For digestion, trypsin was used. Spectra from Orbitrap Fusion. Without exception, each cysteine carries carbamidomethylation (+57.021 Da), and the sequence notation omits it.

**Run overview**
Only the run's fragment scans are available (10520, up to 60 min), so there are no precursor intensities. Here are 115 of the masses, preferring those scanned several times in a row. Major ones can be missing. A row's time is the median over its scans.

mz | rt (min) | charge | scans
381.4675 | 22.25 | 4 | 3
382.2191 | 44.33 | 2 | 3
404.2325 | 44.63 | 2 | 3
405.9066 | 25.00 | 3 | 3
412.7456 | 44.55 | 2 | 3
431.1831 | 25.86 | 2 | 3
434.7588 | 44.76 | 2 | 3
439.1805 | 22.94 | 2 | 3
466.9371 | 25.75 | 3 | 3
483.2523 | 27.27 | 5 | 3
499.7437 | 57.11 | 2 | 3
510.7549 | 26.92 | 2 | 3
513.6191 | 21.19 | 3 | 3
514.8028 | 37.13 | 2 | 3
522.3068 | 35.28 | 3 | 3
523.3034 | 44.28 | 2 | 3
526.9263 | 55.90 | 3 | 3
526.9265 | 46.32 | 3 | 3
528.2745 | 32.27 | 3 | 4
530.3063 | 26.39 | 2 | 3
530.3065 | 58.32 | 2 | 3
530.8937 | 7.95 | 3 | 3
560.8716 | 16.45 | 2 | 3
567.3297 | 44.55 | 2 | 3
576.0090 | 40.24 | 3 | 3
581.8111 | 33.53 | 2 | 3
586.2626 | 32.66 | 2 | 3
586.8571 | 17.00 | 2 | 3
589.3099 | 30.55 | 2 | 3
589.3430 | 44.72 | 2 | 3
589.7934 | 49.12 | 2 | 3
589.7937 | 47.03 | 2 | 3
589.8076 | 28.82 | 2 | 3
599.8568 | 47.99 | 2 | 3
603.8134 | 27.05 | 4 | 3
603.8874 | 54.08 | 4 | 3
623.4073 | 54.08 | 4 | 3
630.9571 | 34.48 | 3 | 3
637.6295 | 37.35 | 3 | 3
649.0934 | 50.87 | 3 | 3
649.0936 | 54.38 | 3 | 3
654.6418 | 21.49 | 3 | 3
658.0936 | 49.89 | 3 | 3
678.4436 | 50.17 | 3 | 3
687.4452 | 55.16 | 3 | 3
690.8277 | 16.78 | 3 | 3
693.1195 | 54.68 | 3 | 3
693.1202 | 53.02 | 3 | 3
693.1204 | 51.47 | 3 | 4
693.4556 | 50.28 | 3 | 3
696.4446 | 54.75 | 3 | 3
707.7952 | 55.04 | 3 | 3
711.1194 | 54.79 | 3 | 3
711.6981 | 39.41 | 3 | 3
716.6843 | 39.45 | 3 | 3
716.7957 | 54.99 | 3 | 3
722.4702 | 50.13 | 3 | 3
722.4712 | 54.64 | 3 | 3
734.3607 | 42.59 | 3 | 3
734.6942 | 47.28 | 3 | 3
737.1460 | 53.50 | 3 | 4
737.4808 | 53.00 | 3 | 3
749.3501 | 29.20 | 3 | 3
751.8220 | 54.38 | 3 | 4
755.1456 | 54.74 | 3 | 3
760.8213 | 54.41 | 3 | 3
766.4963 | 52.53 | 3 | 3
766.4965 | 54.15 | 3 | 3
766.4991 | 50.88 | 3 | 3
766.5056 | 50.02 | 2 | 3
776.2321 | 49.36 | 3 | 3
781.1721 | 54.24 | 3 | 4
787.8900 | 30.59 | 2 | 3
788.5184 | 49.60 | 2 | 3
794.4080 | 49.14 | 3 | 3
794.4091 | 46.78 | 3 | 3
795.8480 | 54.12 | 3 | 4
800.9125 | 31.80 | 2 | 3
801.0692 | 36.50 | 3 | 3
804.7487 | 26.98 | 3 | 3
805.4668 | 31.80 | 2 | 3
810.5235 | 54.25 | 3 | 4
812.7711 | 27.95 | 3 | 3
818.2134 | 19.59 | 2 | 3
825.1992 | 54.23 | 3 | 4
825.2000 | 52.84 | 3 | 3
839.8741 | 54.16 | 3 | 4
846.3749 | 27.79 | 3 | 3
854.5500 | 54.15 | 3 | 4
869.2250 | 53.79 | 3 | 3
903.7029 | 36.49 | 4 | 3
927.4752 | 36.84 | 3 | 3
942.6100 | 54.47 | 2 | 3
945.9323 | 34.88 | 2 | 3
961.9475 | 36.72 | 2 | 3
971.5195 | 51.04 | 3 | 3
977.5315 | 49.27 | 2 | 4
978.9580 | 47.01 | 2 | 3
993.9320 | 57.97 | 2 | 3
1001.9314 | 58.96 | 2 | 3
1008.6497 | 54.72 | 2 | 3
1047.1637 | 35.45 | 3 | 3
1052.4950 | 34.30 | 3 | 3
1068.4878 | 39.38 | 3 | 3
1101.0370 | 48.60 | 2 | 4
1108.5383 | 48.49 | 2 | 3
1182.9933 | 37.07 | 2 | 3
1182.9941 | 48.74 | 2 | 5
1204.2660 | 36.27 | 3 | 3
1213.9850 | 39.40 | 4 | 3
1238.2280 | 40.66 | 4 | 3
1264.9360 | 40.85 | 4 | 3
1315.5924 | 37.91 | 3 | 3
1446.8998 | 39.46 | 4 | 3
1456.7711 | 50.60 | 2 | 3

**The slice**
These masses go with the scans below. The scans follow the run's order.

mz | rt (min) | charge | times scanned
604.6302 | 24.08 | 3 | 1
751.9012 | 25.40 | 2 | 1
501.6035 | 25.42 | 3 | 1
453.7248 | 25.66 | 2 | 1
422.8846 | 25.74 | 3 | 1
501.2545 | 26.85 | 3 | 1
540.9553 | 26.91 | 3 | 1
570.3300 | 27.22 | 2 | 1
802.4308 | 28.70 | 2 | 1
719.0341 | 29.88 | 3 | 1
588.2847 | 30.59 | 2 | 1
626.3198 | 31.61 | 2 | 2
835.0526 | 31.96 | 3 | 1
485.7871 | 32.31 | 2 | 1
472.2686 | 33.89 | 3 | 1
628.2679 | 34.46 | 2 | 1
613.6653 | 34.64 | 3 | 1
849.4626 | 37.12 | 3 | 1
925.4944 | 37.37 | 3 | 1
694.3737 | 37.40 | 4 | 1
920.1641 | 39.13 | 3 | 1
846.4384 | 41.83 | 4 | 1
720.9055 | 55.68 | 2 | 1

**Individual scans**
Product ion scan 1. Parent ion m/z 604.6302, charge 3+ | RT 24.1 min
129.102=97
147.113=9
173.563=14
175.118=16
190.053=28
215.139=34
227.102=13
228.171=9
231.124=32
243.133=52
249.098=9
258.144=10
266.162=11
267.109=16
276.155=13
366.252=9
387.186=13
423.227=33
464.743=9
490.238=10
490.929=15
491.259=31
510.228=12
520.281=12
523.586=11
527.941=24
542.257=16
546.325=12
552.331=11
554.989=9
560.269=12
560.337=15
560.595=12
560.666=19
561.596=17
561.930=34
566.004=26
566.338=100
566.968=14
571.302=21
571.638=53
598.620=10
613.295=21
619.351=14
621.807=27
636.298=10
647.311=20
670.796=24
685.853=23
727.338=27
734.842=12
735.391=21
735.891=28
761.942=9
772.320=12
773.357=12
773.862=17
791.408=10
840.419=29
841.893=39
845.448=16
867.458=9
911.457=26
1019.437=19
Proposed sequence: KHEDFDKAINAHEEK as its M+1 isotope 99%
Annotated peaks: y1+ 147.11, y2+ 276.16, y4+ 542.26, y5+ 613.30, y6+ 727.34, y7+ 840.42, y8+ 911.46, y9++ 520.28, y13++ 773.36, y14++ 841.89, y14+++ 561.60, b2+ 266.16, b4+ 510.23, b6+ 772.32, y1-H2O+ 129.10, y2-H2O+ 258.14, y3-H2O+ 387.19, parent-NH3+++ 598.62, y14+++ M+1 561.93, y13++ M+1 773.86

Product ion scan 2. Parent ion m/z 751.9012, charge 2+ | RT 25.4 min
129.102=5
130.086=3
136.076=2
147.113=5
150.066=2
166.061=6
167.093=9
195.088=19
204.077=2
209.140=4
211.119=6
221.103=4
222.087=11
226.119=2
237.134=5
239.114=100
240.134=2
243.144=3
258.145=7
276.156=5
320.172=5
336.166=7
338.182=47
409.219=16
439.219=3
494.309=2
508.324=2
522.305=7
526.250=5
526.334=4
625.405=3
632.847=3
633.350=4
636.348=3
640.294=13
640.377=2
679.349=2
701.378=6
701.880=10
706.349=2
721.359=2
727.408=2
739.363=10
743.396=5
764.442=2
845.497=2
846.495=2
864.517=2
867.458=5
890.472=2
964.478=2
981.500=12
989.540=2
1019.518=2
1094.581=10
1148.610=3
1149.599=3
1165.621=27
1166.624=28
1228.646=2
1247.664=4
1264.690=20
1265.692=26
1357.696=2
Proposed sequence: THVALNKVNSYEK 99%
Annotated peaks: y1+ 147.11, y2+ 276.16, y3+ 439.22, y4+ 526.25, y5+ 640.29, y6+ 739.36, y7+ 867.46, y8+ 981.50, y9+ 1094.58, y10+ 1165.62, y11+ 1264.69, y11++ 632.85, y12++ 701.38, b2+ 239.11, b3+ 338.18, b4+ 409.22, b5+ 522.31, b6+ 636.35, b7+ 764.44, y1-H2O+ 129.10, y1-NH3+ 130.09, y2-H2O+ 258.15, y6-H2O+ 721.36, y8-NH3+ 964.48, y11-NH3+ 1247.66, b2-H2O+ 221.10, b3-H2O+ 320.17, b8-H2O+ 845.50, a2+ 211.12, a5+ 494.31, parent-NH3++ 743.40, int. HV-CO 209.14, int. HV 237.13, int. NK 243.14, imm Y 136.08, y11++ M+1 633.35, y12++ M+1 701.88, y10+ M+1 1166.62, y11+ M+1 1265.69

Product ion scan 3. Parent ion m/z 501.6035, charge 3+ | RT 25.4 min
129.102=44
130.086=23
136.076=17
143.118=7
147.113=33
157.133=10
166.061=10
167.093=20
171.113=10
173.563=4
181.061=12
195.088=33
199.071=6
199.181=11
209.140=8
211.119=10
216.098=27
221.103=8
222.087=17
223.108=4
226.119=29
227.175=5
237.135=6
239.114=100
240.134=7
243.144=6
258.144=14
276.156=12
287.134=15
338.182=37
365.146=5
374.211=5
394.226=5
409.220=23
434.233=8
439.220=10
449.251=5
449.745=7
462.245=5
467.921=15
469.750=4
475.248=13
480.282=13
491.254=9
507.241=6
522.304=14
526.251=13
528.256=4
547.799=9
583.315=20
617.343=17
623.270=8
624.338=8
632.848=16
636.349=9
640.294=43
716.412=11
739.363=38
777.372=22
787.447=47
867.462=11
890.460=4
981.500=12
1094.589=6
The same neutral mass as scan 2, in a different charge state and at about the same time. Recurring here: scan 2's y3+, y4+, y5+, y6+, y7+, y8+, y9+ and y11++.
Proposed sequence: THVALNKVNSYEK 99%
Annotated peaks: y1+ 147.11, y2+ 276.16, y3+ 439.22, y4+ 526.25, y5+ 640.29, y6+ 739.36, y7+ 867.46, y7++ 434.23, y8+ 981.50, y8++ 491.25, y9+ 1094.59, y9++ 547.80, y10++ 583.32, y11++ 632.85, y12+++ 467.92, b2+ 239.11, b3+ 338.18, b4+ 409.22, b5+ 522.30, b6+ 636.35, y1-H2O+ 129.10, y1-NH3+ 130.09, y2-H2O+ 258.14, y5-NH3+ 623.27, y11-NH3++ 624.34, b2-H2O+ 221.10, b7-NH3++ 374.21, a2+ 211.12, int. VA-CO 143.12, int. VA 171.11, int. HV-CO 209.14, int. HV 237.14, int. NK 243.14, int. NSY 365.15, imm Y 136.08

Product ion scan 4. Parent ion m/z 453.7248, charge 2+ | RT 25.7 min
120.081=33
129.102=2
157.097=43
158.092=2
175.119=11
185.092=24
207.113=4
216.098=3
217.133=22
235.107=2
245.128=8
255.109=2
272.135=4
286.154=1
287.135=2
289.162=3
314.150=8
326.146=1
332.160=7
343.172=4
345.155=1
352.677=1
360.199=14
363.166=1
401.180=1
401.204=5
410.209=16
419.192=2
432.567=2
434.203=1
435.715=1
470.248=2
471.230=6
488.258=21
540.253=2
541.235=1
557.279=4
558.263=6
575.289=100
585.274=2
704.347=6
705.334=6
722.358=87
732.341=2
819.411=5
Proposed sequence: SPFSQANR 99%
Annotated peaks: y1+ 175.12, y2+ 289.16, y3+ 360.20, y4+ 488.26, y5+ 575.29, y6+ 722.36, y7+ 819.41, y7++ 410.21, b2+ 185.09, b3+ 332.16, b4+ 419.19, y1-NH3+ 158.09, y2-NH3+ 272.14, y3-NH3+ 343.17, y4-H2O+ 470.25, y4-NH3+ 471.23, y5-H2O+ 557.28, y5-NH3+ 558.26, y6-H2O+ 704.35, y6-NH3+ 705.33, y6-H2O++ 352.68, y7-H2O++ 401.20, b3-H2O+ 314.15, b4-H2O+ 401.18, a2+ 157.10, int. FS-CO 207.11, int. SQ 216.10, int. PF-CO 217.13, int. FS 235.11, int. PF 245.13, int. SQA 287.14, int. FSQ-H2O 345.16, int. FSQ 363.17, int. FSQA 434.20, imm F 120.08

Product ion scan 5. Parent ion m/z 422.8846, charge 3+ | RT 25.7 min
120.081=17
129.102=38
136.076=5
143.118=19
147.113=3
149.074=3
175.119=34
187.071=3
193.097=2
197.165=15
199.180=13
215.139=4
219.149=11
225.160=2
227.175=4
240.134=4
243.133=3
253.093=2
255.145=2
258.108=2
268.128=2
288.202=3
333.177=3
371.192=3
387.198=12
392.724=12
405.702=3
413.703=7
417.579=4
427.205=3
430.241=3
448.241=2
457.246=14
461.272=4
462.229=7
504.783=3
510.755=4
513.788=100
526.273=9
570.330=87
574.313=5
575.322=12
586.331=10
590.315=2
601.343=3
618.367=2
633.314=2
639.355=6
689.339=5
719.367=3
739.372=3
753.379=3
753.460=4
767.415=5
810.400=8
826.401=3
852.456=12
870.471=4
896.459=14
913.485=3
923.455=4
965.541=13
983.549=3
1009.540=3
Proposed sequence: GIEGVGYEKGEK as its M+1 isotope 90%
Annotated peaks: y1+ 147.11, y3+ 333.18, y4+ 461.27, y5+ 590.32, y6+ 753.38, y7+ 810.40, y7++ 405.70, y1-H2O+ 129.10, a2+ 143.12, imm Y 136.08

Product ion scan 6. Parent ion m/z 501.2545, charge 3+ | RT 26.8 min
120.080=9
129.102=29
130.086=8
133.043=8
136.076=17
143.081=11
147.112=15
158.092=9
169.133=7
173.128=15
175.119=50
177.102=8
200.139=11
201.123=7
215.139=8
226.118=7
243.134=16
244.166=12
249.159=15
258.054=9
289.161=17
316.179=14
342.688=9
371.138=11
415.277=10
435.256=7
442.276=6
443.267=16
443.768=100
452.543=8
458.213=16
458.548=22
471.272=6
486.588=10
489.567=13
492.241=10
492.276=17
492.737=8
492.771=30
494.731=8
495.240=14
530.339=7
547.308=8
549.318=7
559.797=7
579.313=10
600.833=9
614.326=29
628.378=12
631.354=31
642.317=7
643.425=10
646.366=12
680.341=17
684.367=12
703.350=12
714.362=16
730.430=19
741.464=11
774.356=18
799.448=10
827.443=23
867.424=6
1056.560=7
Proposed sequence: AASDTDAELKPVER 99%
Annotated peaks: y1+ 175.12, y5+ 628.38, y6+ 741.46, y8++ 471.27, y9+ 1056.56, y10++ 579.31, y12++ 680.34, b2+ 143.08, y1-NH3+ 158.09, b10-H2O++ 492.74

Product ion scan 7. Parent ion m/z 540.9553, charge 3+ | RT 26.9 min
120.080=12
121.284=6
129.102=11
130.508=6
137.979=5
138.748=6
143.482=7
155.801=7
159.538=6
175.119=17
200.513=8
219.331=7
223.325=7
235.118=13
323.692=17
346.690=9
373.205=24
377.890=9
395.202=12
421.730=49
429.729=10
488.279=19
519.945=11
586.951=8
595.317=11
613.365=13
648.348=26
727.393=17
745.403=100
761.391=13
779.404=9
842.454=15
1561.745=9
Proposed sequence: IKHESPSPPTMLQR 90%
Annotated peaks: y1+ 175.12, y5+ 648.35, y6+ 745.40, y6++ 373.21, y7+ 842.45, y7++ 421.73, b5+ 595.32, b6++ 346.69, b7+ 779.40, y6-H2O+ 727.39, b7-H2O+ 761.39, b8-H2O++ 429.73, int. KHE 395.20

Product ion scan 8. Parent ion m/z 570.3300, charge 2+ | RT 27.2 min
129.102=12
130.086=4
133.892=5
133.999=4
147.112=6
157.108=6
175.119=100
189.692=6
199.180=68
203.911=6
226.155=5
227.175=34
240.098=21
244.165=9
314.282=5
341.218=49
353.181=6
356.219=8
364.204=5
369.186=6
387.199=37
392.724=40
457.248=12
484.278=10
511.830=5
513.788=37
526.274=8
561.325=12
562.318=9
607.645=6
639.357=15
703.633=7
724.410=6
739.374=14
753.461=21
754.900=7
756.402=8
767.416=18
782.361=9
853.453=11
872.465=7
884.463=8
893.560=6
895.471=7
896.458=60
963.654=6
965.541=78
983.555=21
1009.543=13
Proposed sequence: IIEQIRPDR 99%
Annotated peaks: y1+ 175.12, y3+ 387.20, y6++ 392.72, y7++ 457.25, y8++ 513.79, b2+ 227.18, b3+ 356.22, b4+ 484.28, b6+ 753.46, b8+ 965.54, y1-H2O+ 157.11, y3-H2O+ 369.19, y4-NH3+ 526.27, y5-NH3+ 639.36, y6-NH3+ 767.42, y7-H2O+ 895.47, y7-NH3+ 896.46, y8-NH3+ 1009.54, a2+ 199.18, parent-H2O++ 561.33

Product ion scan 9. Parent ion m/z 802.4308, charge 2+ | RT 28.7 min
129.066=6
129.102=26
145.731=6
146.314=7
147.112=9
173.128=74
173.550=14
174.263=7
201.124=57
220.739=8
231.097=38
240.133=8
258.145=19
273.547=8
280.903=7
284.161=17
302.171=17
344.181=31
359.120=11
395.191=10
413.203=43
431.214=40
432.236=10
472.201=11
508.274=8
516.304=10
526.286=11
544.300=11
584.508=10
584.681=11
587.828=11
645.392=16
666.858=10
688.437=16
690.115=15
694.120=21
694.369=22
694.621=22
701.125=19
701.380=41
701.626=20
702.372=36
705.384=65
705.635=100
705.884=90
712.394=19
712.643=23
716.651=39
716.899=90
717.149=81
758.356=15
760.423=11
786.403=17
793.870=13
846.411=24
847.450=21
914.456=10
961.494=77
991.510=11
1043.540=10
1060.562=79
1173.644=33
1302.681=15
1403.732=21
Proposed sequence: TVTEIVNSDEKIQK 99%
Annotated peaks: y1+ 147.11, y5+ 645.39, y6+ 760.42, y7+ 847.45, y8+ 961.49, y9+ 1060.56, y10+ 1173.64, y11+ 1302.68, y12+ 1403.73, y12++ 702.37, b2+ 201.12, b3+ 302.17, b4+ 431.21, b5+ 544.30, y1-H2O+ 129.10, y2-NH3+ 258.15, y9-NH3+ 1043.54, b3-H2O+ 284.16, b4-H2O+ 413.20, b5-H2O+ 526.29, a2+ 173.13, a5+ 516.30, int. TEI 344.18

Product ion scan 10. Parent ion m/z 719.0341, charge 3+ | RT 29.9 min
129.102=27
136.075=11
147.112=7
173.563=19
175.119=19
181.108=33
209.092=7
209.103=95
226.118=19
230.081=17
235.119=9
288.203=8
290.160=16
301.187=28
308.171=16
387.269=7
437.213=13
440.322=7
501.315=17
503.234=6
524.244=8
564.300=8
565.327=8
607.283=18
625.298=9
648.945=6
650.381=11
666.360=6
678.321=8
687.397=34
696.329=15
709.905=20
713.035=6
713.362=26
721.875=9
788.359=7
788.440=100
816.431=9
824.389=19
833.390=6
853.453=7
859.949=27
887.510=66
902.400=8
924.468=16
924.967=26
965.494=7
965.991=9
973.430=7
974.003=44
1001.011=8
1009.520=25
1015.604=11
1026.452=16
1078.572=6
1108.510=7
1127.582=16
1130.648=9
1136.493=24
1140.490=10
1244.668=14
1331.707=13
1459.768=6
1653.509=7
Proposed sequence: HAVESTAQSDNKVTWNVIR 99%
Annotated peaks: y1+ 175.12, y2+ 288.20, y3+ 387.27, y4+ 501.32, y5+ 687.40, y6+ 788.44, y7+ 887.51, y8+ 1015.60, y9++ 565.33, y10+ 1244.67, y11+ 1331.71, y11++ 666.36, y12+ 1459.77, y14++ 816.43, y15++ 859.95, y16++ 924.47, y17++ 974.00, y18++ 1009.52, b2+ 209.10, b3+ 308.17, b4+ 437.21, b5+ 524.24, b6+ 625.30, b7+ 696.33, b8+ 824.39, b10+ 1026.45, b11+ 1140.49, y12-NH3++ 721.88, y17-NH3++ 965.49, y18-NH3++ 1001.01, b3-H2O+ 290.16, b6-H2O+ 607.28, b7-H2O+ 678.32, a2+ 181.11, parent-H2O+++ 713.04, parent-NH3+++ 713.36, y16++ M+1 924.97, y17-NH3++ M+1 965.99

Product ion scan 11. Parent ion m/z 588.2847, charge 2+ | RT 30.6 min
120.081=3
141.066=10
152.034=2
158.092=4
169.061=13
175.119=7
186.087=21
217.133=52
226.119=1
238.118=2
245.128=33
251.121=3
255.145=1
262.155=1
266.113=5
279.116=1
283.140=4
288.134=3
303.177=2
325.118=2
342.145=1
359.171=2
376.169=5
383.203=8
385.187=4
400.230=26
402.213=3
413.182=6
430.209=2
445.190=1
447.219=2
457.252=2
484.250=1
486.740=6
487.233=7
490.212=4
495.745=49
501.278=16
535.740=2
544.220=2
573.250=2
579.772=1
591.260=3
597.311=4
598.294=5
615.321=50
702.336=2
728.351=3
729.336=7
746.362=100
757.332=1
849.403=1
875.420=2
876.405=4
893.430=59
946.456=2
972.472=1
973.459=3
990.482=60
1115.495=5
Proposed sequence: ANPFMNTPQR 99%
Annotated peaks: y1+ 175.12, y2+ 303.18, y3+ 400.23, y4+ 501.28, y5+ 615.32, y6+ 746.36, y7+ 893.43, y7++ 447.22, y8+ 990.48, y8++ 495.75, b2+ 186.09, b3+ 283.14, b4+ 430.21, y3-NH3+ 383.20, y4-NH3+ 484.25, y5-H2O+ 597.31, y5-NH3+ 598.29, y6-H2O+ 728.35, y6-NH3+ 729.34, y7-H2O+ 875.42, y7-NH3+ 876.41, y8-H2O+ 972.47, y8-NH3+ 973.46, y8-H2O++ 486.74, y8-NH3++ 487.23, b2-NH3+ 169.06, b3-NH3+ 266.11, b4-NH3+ 413.18, b5-NH3+ 544.22, a2+ 158.09, a3+ 255.15, a4+ 402.21, parent-NH3++ 579.77, int. PF-CO 217.13, int. PQ 226.12, int. PF 245.13, int. FM-CO 251.12, int. FM 279.12, int. NPF 359.17, int. PFM 376.17, int. NPFM 490.21, int. PFMNT 591.26, imm F 120.08

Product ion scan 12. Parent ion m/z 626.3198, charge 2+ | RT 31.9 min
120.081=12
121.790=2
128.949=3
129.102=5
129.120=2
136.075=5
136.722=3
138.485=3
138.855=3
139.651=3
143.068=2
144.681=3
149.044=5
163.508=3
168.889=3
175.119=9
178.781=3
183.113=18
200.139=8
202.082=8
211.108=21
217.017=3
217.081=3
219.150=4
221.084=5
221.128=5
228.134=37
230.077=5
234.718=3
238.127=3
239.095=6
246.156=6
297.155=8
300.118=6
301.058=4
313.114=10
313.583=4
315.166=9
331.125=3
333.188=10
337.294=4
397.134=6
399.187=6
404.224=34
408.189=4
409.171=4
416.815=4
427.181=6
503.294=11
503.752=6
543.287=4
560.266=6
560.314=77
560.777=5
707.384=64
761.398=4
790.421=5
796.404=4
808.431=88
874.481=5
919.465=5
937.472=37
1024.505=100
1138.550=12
Proposed sequence: LNSETFGVASAR 99%
Annotated peaks: y1+ 175.12, y2+ 246.16, y3+ 333.19, y4+ 404.22, y5+ 503.29, y6+ 560.31, y7+ 707.38, y8+ 808.43, y9+ 937.47, y10+ 1024.51, y11+ 1138.55, b2+ 228.13, b3+ 315.17, y6-NH3+ 543.29, y8-H2O+ 790.42, y10-H2O++ 503.75, y11-H2O++ 560.78, b2-NH3+ 211.11, b3-H2O+ 297.16, b4-NH3+ 427.18, a2+ 200.14, int. NS 202.08, int. SE 217.08, int. NSE-H2O 313.11, int. NSE 331.13, imm F 120.08

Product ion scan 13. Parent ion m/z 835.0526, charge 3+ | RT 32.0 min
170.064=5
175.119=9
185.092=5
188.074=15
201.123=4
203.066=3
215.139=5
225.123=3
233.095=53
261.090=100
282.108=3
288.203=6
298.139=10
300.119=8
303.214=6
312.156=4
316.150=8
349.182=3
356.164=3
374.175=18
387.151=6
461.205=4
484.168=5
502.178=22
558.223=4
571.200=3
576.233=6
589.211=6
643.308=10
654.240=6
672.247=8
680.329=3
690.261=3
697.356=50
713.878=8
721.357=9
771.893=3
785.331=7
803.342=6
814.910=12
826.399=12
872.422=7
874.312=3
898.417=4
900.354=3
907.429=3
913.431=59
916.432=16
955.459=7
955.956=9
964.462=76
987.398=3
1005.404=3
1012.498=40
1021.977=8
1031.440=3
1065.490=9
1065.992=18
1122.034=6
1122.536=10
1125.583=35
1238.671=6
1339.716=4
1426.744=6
Proposed sequence: MELSDPSDSDSTILVSEPCHKR 99%
Annotated peaks: y1+ 175.12, y2+ 303.21, y5+ 697.36, y5++ 349.18, y6+ 826.40, y7+ 913.43, y8+ 1012.50, y9+ 1125.58, y10+ 1238.67, y11+ 1339.72, y12+ 1426.74, y12++ 713.88, y14++ 814.91, y15++ 872.42, y17++ 964.46, y18++ 1021.98, y19++ 1065.49, y20++ 1122.03, b2+ 261.09, b3+ 374.18, b4+ 461.21, b5+ 576.23, y5-NH3+ 680.33, y16-NH3++ 907.43, y17-H2O++ 955.46, y17-NH3++ 955.96, b3-H2O+ 356.16, b5-H2O+ 558.22, a2+ 233.10, int. PS 185.09, int. LS 201.12, int. SD 203.07, int. TI 215.14, int. SDP-H2O 282.11, int. LSD-H2O 298.14, int. SDP 300.12, int. LSD 316.15, int. SDPS 387.15, int. PSDSD 502.18, int. PSDSDS 589.21, y19++ M+1 1065.99, y20++ M+1 1122.54

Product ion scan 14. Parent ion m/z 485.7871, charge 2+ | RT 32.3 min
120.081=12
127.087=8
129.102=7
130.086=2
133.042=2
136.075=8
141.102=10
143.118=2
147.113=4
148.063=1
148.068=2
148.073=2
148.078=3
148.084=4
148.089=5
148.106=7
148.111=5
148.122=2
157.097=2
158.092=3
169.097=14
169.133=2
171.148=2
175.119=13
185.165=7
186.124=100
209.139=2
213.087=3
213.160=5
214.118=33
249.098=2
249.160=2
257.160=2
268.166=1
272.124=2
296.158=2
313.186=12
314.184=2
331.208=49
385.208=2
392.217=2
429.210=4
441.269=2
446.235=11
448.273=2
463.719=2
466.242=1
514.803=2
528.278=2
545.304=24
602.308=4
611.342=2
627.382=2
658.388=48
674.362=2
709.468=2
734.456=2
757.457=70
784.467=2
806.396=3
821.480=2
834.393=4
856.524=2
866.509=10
Proposed sequence: NVVLVDGVR 99%
Annotated peaks: y1+ 175.12, y3+ 331.21, y4+ 446.24, y5+ 545.30, y6+ 658.39, y7+ 757.46, y8+ 856.52, b2+ 214.12, b3+ 313.19, y1-NH3+ 158.09, y2-NH3+ 257.16, y3-NH3+ 314.18, y4-NH3+ 429.21, y5-NH3+ 528.28, b3-NH3+ 296.16, a2+ 186.12, int. GV-CO 129.10, int. GV 157.10, int. VL-CO 185.17, int. VL 213.16, int. VDG 272.12, int. LVDG 385.21

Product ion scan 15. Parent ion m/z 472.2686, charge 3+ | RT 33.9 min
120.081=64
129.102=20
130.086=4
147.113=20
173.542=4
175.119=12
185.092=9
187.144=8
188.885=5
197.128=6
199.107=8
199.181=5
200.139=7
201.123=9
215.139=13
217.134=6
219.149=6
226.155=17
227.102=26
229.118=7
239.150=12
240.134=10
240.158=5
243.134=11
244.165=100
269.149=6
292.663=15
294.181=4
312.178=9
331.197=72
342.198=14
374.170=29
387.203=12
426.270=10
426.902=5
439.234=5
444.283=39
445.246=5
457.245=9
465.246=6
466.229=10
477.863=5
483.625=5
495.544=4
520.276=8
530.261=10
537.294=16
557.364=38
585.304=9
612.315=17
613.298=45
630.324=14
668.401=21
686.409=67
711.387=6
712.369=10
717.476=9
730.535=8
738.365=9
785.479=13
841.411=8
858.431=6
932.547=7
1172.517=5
Proposed sequence: QKPEFVEIISPK 99%
Annotated peaks: y1+ 147.11, y2+ 244.17, y3+ 331.20, y4+ 444.28, y5+ 557.36, y6+ 686.41, y7+ 785.48, y8+ 932.55, b5+ 630.32, b7+ 858.43, y1-H2O+ 129.10, y1-NH3+ 130.09, y2-H2O+ 226.16, y4-H2O+ 426.27, y6-H2O+ 668.40, b2-H2O+ 239.15, b2-NH3+ 240.13, b2-H2O++ 120.08, b4-H2O+ 465.25, b4-NH3+ 466.23, b5-H2O+ 612.32, b5-NH3+ 613.30, b6-H2O+ 711.39, b6-NH3+ 712.37, b7-NH3+ 841.41, int. SP 185.09, int. PE-CO 199.11, int. IS 201.12, int. EI-CO 215.14, int. PE 227.10, int. VE 229.12, int. EI 243.13, int. PEF 374.17

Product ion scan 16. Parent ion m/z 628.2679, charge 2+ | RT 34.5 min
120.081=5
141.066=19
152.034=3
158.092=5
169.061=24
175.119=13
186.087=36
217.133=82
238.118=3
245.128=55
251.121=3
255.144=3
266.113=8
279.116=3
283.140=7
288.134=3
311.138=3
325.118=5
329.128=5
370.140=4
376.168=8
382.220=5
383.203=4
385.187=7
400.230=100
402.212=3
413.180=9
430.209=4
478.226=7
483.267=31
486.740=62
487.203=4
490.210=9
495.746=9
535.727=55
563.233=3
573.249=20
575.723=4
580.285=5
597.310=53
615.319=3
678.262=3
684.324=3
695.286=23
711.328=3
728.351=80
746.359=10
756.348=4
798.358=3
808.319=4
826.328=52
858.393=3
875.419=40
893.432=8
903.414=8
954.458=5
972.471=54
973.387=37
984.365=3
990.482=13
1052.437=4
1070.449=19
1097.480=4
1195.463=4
Against scan 11, this peptide measures about 79.97 Da heavier. Shared peaks include that scan's b2+, b3+, b4+, y1+ and y3+. Moved by the same mass, divided by the ion's charge: that scan's y5+ to 695.29, y6+ to 826.33, y7+ to 973.39, y7++ to 487.20, y8+ to 1070.45.
Proposed sequence: ANPFMNT(ph)PQR 99%
Annotated peaks: y1+ 175.12, y3+ 400.23, y5+ 695.29, y6+ 826.33, y7+ 973.39, y7++ 487.20, y8+ 1070.45, y8++ 535.73, b2+ 186.09, b3+ 283.14, b4+ 430.21, y3-H2O+ 382.22, y3-NH3+ 383.20, y4-H3PO4+ 483.27, y4-H2O+ 563.23, y5-H3PO4+ 597.31, y5-NH3+ 678.26, y6-H3PO4+ 728.35, y6-H2O+ 808.32, y7-H3PO4+ 875.42, y8-H3PO4+ 972.47, y8-H2O+ 1052.44, y8-H3PO4++ 486.74, b2-NH3+ 169.06, b3-NH3+ 266.11, b4-NH3+ 413.18, a2+ 158.09, a3+ 255.14, a4+ 402.21, int. PF-CO 217.13, int. PF 245.13, int. FM-CO 251.12, int. FM 279.12, int. PFM 376.17, int. NPFM 490.21, imm F 120.08

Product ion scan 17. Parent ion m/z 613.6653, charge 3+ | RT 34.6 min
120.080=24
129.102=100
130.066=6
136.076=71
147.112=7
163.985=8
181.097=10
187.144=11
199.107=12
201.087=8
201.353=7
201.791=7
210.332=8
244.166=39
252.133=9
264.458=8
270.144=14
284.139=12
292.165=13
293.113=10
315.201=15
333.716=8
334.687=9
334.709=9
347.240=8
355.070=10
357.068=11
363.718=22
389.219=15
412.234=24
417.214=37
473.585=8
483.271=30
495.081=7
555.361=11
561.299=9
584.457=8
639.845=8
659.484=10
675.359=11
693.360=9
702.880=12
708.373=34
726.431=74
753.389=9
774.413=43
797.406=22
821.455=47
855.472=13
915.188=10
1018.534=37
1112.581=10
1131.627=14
Proposed sequence: KYPTAFIYEPWKAPK 99%
Annotated peaks: y1+ 147.11, y2+ 244.17, y3+ 315.20, y6+ 726.43, y6++ 363.72, y7+ 855.47, y8+ 1018.53, y9+ 1131.63, y10++ 639.85, y11++ 675.36, y13++ 774.41, b2+ 292.17, b3+ 389.22, b5+ 561.30, b6+ 708.37, b7+ 821.46, y1-H2O+ 129.10, int. PT-H2O 181.10, int. PT 199.11, int. PTA-H2O 252.13, int. PTA 270.14, int. PW 284.14, int. YE 293.11, int. PWK 412.23, int. PTAF 417.21, int. PWKA 483.27, int. PTAFIY 693.36, imm F 120.08, imm Y 136.08

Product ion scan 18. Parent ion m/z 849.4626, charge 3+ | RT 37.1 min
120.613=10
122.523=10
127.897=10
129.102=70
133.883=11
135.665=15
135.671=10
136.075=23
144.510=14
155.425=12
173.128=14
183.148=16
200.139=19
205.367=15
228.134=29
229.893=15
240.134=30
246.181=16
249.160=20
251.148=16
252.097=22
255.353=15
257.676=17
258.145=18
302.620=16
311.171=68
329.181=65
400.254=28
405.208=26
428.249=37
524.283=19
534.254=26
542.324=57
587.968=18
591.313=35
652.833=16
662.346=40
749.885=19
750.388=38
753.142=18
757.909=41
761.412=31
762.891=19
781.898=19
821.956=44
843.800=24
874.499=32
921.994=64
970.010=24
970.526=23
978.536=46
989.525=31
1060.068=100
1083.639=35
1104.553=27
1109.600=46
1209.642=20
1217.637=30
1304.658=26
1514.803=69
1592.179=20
Proposed sequence: LSQVYIAEKPLSIDDIVKEGSNK 99%
Annotated peaks: y4+ 405.21, y5+ 534.25, y6+ 662.35, y7+ 761.41, y8+ 874.50, y9+ 989.53, y10+ 1104.55, y11+ 1217.64, y12+ 1304.66, y12++ 652.83, y14+ 1514.80, y14++ 757.91, y15++ 821.96, y17++ 921.99, y18++ 978.54, y19++ 1060.07, y20++ 1109.60, b3+ 329.18, b4+ 428.25, b5+ 591.31, y1-H2O+ 129.10, b3-H2O+ 311.17, a2+ 173.13, a4+ 400.25, int. QV-CO 200.14, int. QV 228.13, int. EK-H2O 240.13, int. EK 258.15, imm Y 136.08

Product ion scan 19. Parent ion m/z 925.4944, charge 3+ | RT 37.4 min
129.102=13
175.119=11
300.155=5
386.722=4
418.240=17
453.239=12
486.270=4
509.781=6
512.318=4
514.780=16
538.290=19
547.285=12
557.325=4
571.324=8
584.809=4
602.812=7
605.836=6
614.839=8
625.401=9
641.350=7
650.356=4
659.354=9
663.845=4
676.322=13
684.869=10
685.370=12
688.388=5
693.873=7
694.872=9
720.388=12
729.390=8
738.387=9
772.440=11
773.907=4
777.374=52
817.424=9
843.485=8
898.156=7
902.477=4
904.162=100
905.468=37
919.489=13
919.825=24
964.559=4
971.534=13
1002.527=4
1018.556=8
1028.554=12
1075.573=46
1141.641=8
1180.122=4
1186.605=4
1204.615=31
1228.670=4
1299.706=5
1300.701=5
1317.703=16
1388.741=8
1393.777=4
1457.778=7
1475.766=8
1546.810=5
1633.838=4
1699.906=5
Proposed sequence: LRELLM(ox)AQGLSASALEGLKTEEGSVR 99%
Annotated peaks: y1+ 175.12, y4+ 418.24, y5+ 547.29, y6+ 676.32, y7+ 777.37, y8+ 905.47, y8++ 453.24, y9+ 1018.56, y9++ 509.78, y10+ 1075.57, y10++ 538.29, y11+ 1204.62, y11++ 602.81, y12+ 1317.70, y12++ 659.35, y13+ 1388.74, y13++ 694.87, y14+ 1475.77, y14++ 738.39, y15+ 1546.81, y15++ 773.91, y16+ 1633.84, y16++ 817.42, y18++ 902.48, b4+ 512.32, b5+ 625.40, b6+ 772.44, b6++ 386.72, b8+ 971.53, b8++ 486.27, b9+ 1028.55, b9++ 514.78, b10+ 1141.64, b10++ 571.32, b11+ 1228.67, b11++ 614.84, b12+ 1299.71, b12++ 650.36, b13++ 693.87, b14+ 1457.78, b14++ 729.39, b16+ 1699.91, y11-H2O+ 1186.61, y23-NH3++ 1180.12, b9-CH4SO+ 964.56, b11-H2O++ 605.84, b12-H2O++ 641.35, b13-H2O++ 684.87, b14-CH4SO+ 1393.78, b14-H2O++ 720.39, parent-CH4SO+++ 904.16, parent-H2O+++ 919.49, parent-NH3+++ 919.83, int. LEG 300.16, b13-H2O++ M+1 685.37, b12+ M+1 1300.70

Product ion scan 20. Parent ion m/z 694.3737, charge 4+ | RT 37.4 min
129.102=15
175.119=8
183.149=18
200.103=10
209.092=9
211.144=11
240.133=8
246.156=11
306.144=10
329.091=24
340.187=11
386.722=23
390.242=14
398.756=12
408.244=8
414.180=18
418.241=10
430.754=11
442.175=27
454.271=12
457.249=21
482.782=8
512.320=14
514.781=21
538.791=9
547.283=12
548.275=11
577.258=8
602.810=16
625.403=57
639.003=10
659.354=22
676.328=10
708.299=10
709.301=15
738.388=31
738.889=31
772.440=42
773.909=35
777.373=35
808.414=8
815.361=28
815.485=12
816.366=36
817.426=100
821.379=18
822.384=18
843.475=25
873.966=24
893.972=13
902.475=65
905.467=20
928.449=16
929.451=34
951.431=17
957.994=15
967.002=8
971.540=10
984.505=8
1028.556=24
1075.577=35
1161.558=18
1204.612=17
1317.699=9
The same neutral mass as scan 19, at another charge and at about the same time. Recurring here: that scan's y11+, y11++, y12+, y12++, y14++, y15++, y16++ and y18++.
Proposed sequence: LRELLM(ox)AQGLSASALEGLKTEEGSVR 99%
Annotated peaks: y1+ 175.12, y4+ 418.24, y5+ 547.28, y6+ 676.33, y7+ 777.37, y8+ 905.47, y9+++ 340.19, y10+ 1075.58, y11+ 1204.61, y11++ 602.81, y12+ 1317.70, y12++ 659.35, y14++ 738.39, y15++ 773.91, y16++ 817.43, y17++ 873.97, y18++ 902.48, b4+ 512.32, b5+ 625.40, b6+ 772.44, b6++ 386.72, b7+ 843.48, b8+ 971.54, b9+ 1028.56, b9++ 514.78, y16-H2O++ 808.41, y19-NH3++ 957.99, a7+ 815.49, int. AQ 200.10, y14++ M+1 738.89

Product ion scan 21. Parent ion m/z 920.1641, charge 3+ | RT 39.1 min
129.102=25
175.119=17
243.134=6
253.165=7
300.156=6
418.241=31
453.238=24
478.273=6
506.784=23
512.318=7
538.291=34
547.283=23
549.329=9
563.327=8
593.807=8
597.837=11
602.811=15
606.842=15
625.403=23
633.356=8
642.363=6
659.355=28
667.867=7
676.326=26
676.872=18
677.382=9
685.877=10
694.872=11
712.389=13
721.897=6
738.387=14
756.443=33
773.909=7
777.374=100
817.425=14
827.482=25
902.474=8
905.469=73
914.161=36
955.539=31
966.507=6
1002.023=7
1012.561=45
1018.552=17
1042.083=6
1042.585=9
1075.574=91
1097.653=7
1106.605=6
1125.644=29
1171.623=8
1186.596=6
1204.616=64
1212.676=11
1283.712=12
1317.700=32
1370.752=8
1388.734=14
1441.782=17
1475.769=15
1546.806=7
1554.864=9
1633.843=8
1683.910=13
Compared with scan 19, this peptide measures about 15.99 Da lighter. Shared peaks include scan 19's y13++, y14+, y14++, y15+, y15++, y16+, y16++ and y18++. Shifted by that mass, divided by the ion's charge: scan 19's b6+ to 756.44, b8+ to 955.54, b8++ to 478.27, b9+ to 1012.56, b9++ to 506.78.
Proposed sequence: LRELLMAQGLSASALEGLKTEEGSVR 99%
Annotated peaks: y1+ 175.12, y4+ 418.24, y5+ 547.28, y6+ 676.33, y7+ 777.37, y8+ 905.47, y8++ 453.24, y9+ 1018.55, y10+ 1075.57, y10++ 538.29, y11+ 1204.62, y11++ 602.81, y12+ 1317.70, y12++ 659.36, y13+ 1388.73, y13++ 694.87, y14+ 1475.77, y14++ 738.39, y15+ 1546.81, y15++ 773.91, y16+ 1633.84, y16++ 817.43, y18++ 902.47, y19++ 966.51, y20++ 1002.02, b4+ 512.32, b5+ 625.40, b6+ 756.44, b7+ 827.48, b8+ 955.54, b8++ 478.27, b9+ 1012.56, b9++ 506.78, b10+ 1125.64, b10++ 563.33, b11+ 1212.68, b11++ 606.84, b12+ 1283.71, b12++ 642.36, b13+ 1370.75, b13++ 685.88, b14+ 1441.78, b15+ 1554.86, b16+ 1683.91, b20++ 1042.08, b21++ 1106.61, y11-H2O+ 1186.60, y11-H2O++ 593.81, y23-H2O++ 1171.62, b2-NH3+ 253.17, b11-H2O++ 597.84, b12-H2O++ 633.36, b13-H2O++ 676.87, b14-H2O++ 712.39, a10+ 1097.65, parent-H2O+++ 914.16, int. EL 243.13, int. LEG 300.16, b20++ M+1 1042.59

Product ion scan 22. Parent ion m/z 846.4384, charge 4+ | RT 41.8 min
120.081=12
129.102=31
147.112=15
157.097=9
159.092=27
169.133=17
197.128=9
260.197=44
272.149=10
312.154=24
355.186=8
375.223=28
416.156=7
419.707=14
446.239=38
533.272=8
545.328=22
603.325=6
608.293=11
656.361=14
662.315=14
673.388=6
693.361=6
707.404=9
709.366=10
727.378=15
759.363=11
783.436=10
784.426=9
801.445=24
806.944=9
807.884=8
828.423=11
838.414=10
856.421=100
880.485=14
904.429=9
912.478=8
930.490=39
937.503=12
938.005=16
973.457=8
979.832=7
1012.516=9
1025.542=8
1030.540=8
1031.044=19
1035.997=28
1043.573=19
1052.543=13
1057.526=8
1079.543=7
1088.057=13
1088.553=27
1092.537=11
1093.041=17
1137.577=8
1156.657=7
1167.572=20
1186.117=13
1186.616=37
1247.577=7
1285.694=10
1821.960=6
Proposed sequence: GVPPPPGPPSEPVDWNFAQKELLEQQGIDIK 99%
Annotated peaks: y1+ 147.11, y2+ 260.20, y3+ 375.22, y5+ 545.33, y6+ 673.39, y7+ 801.45, y8+ 930.49, y9+ 1043.57, y10+ 1156.66, y11+ 1285.69, y12++ 707.40, y14++ 806.94, y15++ 880.49, y16++ 937.50, y17++ 1030.54, y18++ 1088.06, y20++ 1186.12, b2+ 157.10, b11+ 1012.52, y6-NH3+ 656.36, y7-H2O+ 783.44, y7-NH3+ 784.43, y8-H2O+ 912.48, y18-NH3++ 1079.54, a2+ 129.10, int. VP-CO 169.13, int. VP 197.13, int. PVD 312.15, int. DWN 416.16, int. PPPPG 446.24, int. PPGPPS 533.27, imm F 120.08, imm W 159.09, y16++ M+1 938.01, y17++ M+1 1031.04, y18++ M+1 1088.55, y20++ M+1 1186.62

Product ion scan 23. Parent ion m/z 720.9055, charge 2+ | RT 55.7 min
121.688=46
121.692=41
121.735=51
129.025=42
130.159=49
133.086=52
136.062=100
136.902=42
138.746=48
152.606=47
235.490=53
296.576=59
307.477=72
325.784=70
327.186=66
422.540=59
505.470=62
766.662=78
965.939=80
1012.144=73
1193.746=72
Proposed sequence: CSSALVLLFRFK 50%
Annotated peaks: y10+ 1193.75

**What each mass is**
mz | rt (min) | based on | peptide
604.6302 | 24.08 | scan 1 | KHEDFDKAINAHEEK as its M+1 isotope
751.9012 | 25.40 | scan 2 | THVALNKVNSYEK
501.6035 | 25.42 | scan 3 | THVALNKVNSYEK
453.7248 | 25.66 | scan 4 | SPFSQANR
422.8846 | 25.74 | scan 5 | GIEGVGYEKGEK as its M+1 isotope
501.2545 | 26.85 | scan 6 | AASDTDAELKPVER
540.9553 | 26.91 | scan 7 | IKHESPSPPTMLQR
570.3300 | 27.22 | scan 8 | IIEQIRPDR
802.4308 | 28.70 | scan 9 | TVTEIVNSDEKIQK
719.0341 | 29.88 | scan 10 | HAVESTAQSDNKVTWNVIR
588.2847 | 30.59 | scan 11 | ANPFMNTPQR
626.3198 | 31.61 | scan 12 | LNSETFGVASAR
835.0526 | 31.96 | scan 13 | MELSDPSDSDSTILVSEPCHKR
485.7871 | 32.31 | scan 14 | NVVLVDGVR
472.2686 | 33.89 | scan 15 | QKPEFVEIISPK
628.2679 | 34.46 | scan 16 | ANPFMNT(ph)PQR
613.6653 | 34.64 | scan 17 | KYPTAFIYEPWKAPK
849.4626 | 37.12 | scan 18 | LSQVYIAEKPLSIDDIVKEGSNK
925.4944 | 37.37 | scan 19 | LRELLM(ox)AQGLSASALEGLKTEEGSVR
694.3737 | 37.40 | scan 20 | LRELLM(ox)AQGLSASALEGLKTEEGSVR
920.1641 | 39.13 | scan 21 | LRELLMAQGLSASALEGLKTEEGSVR
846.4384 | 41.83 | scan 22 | GVPPPPGPPSEPVDWNFAQKELLEQQGIDIK
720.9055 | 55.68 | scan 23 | CSSALVLLFRFK (uncertain)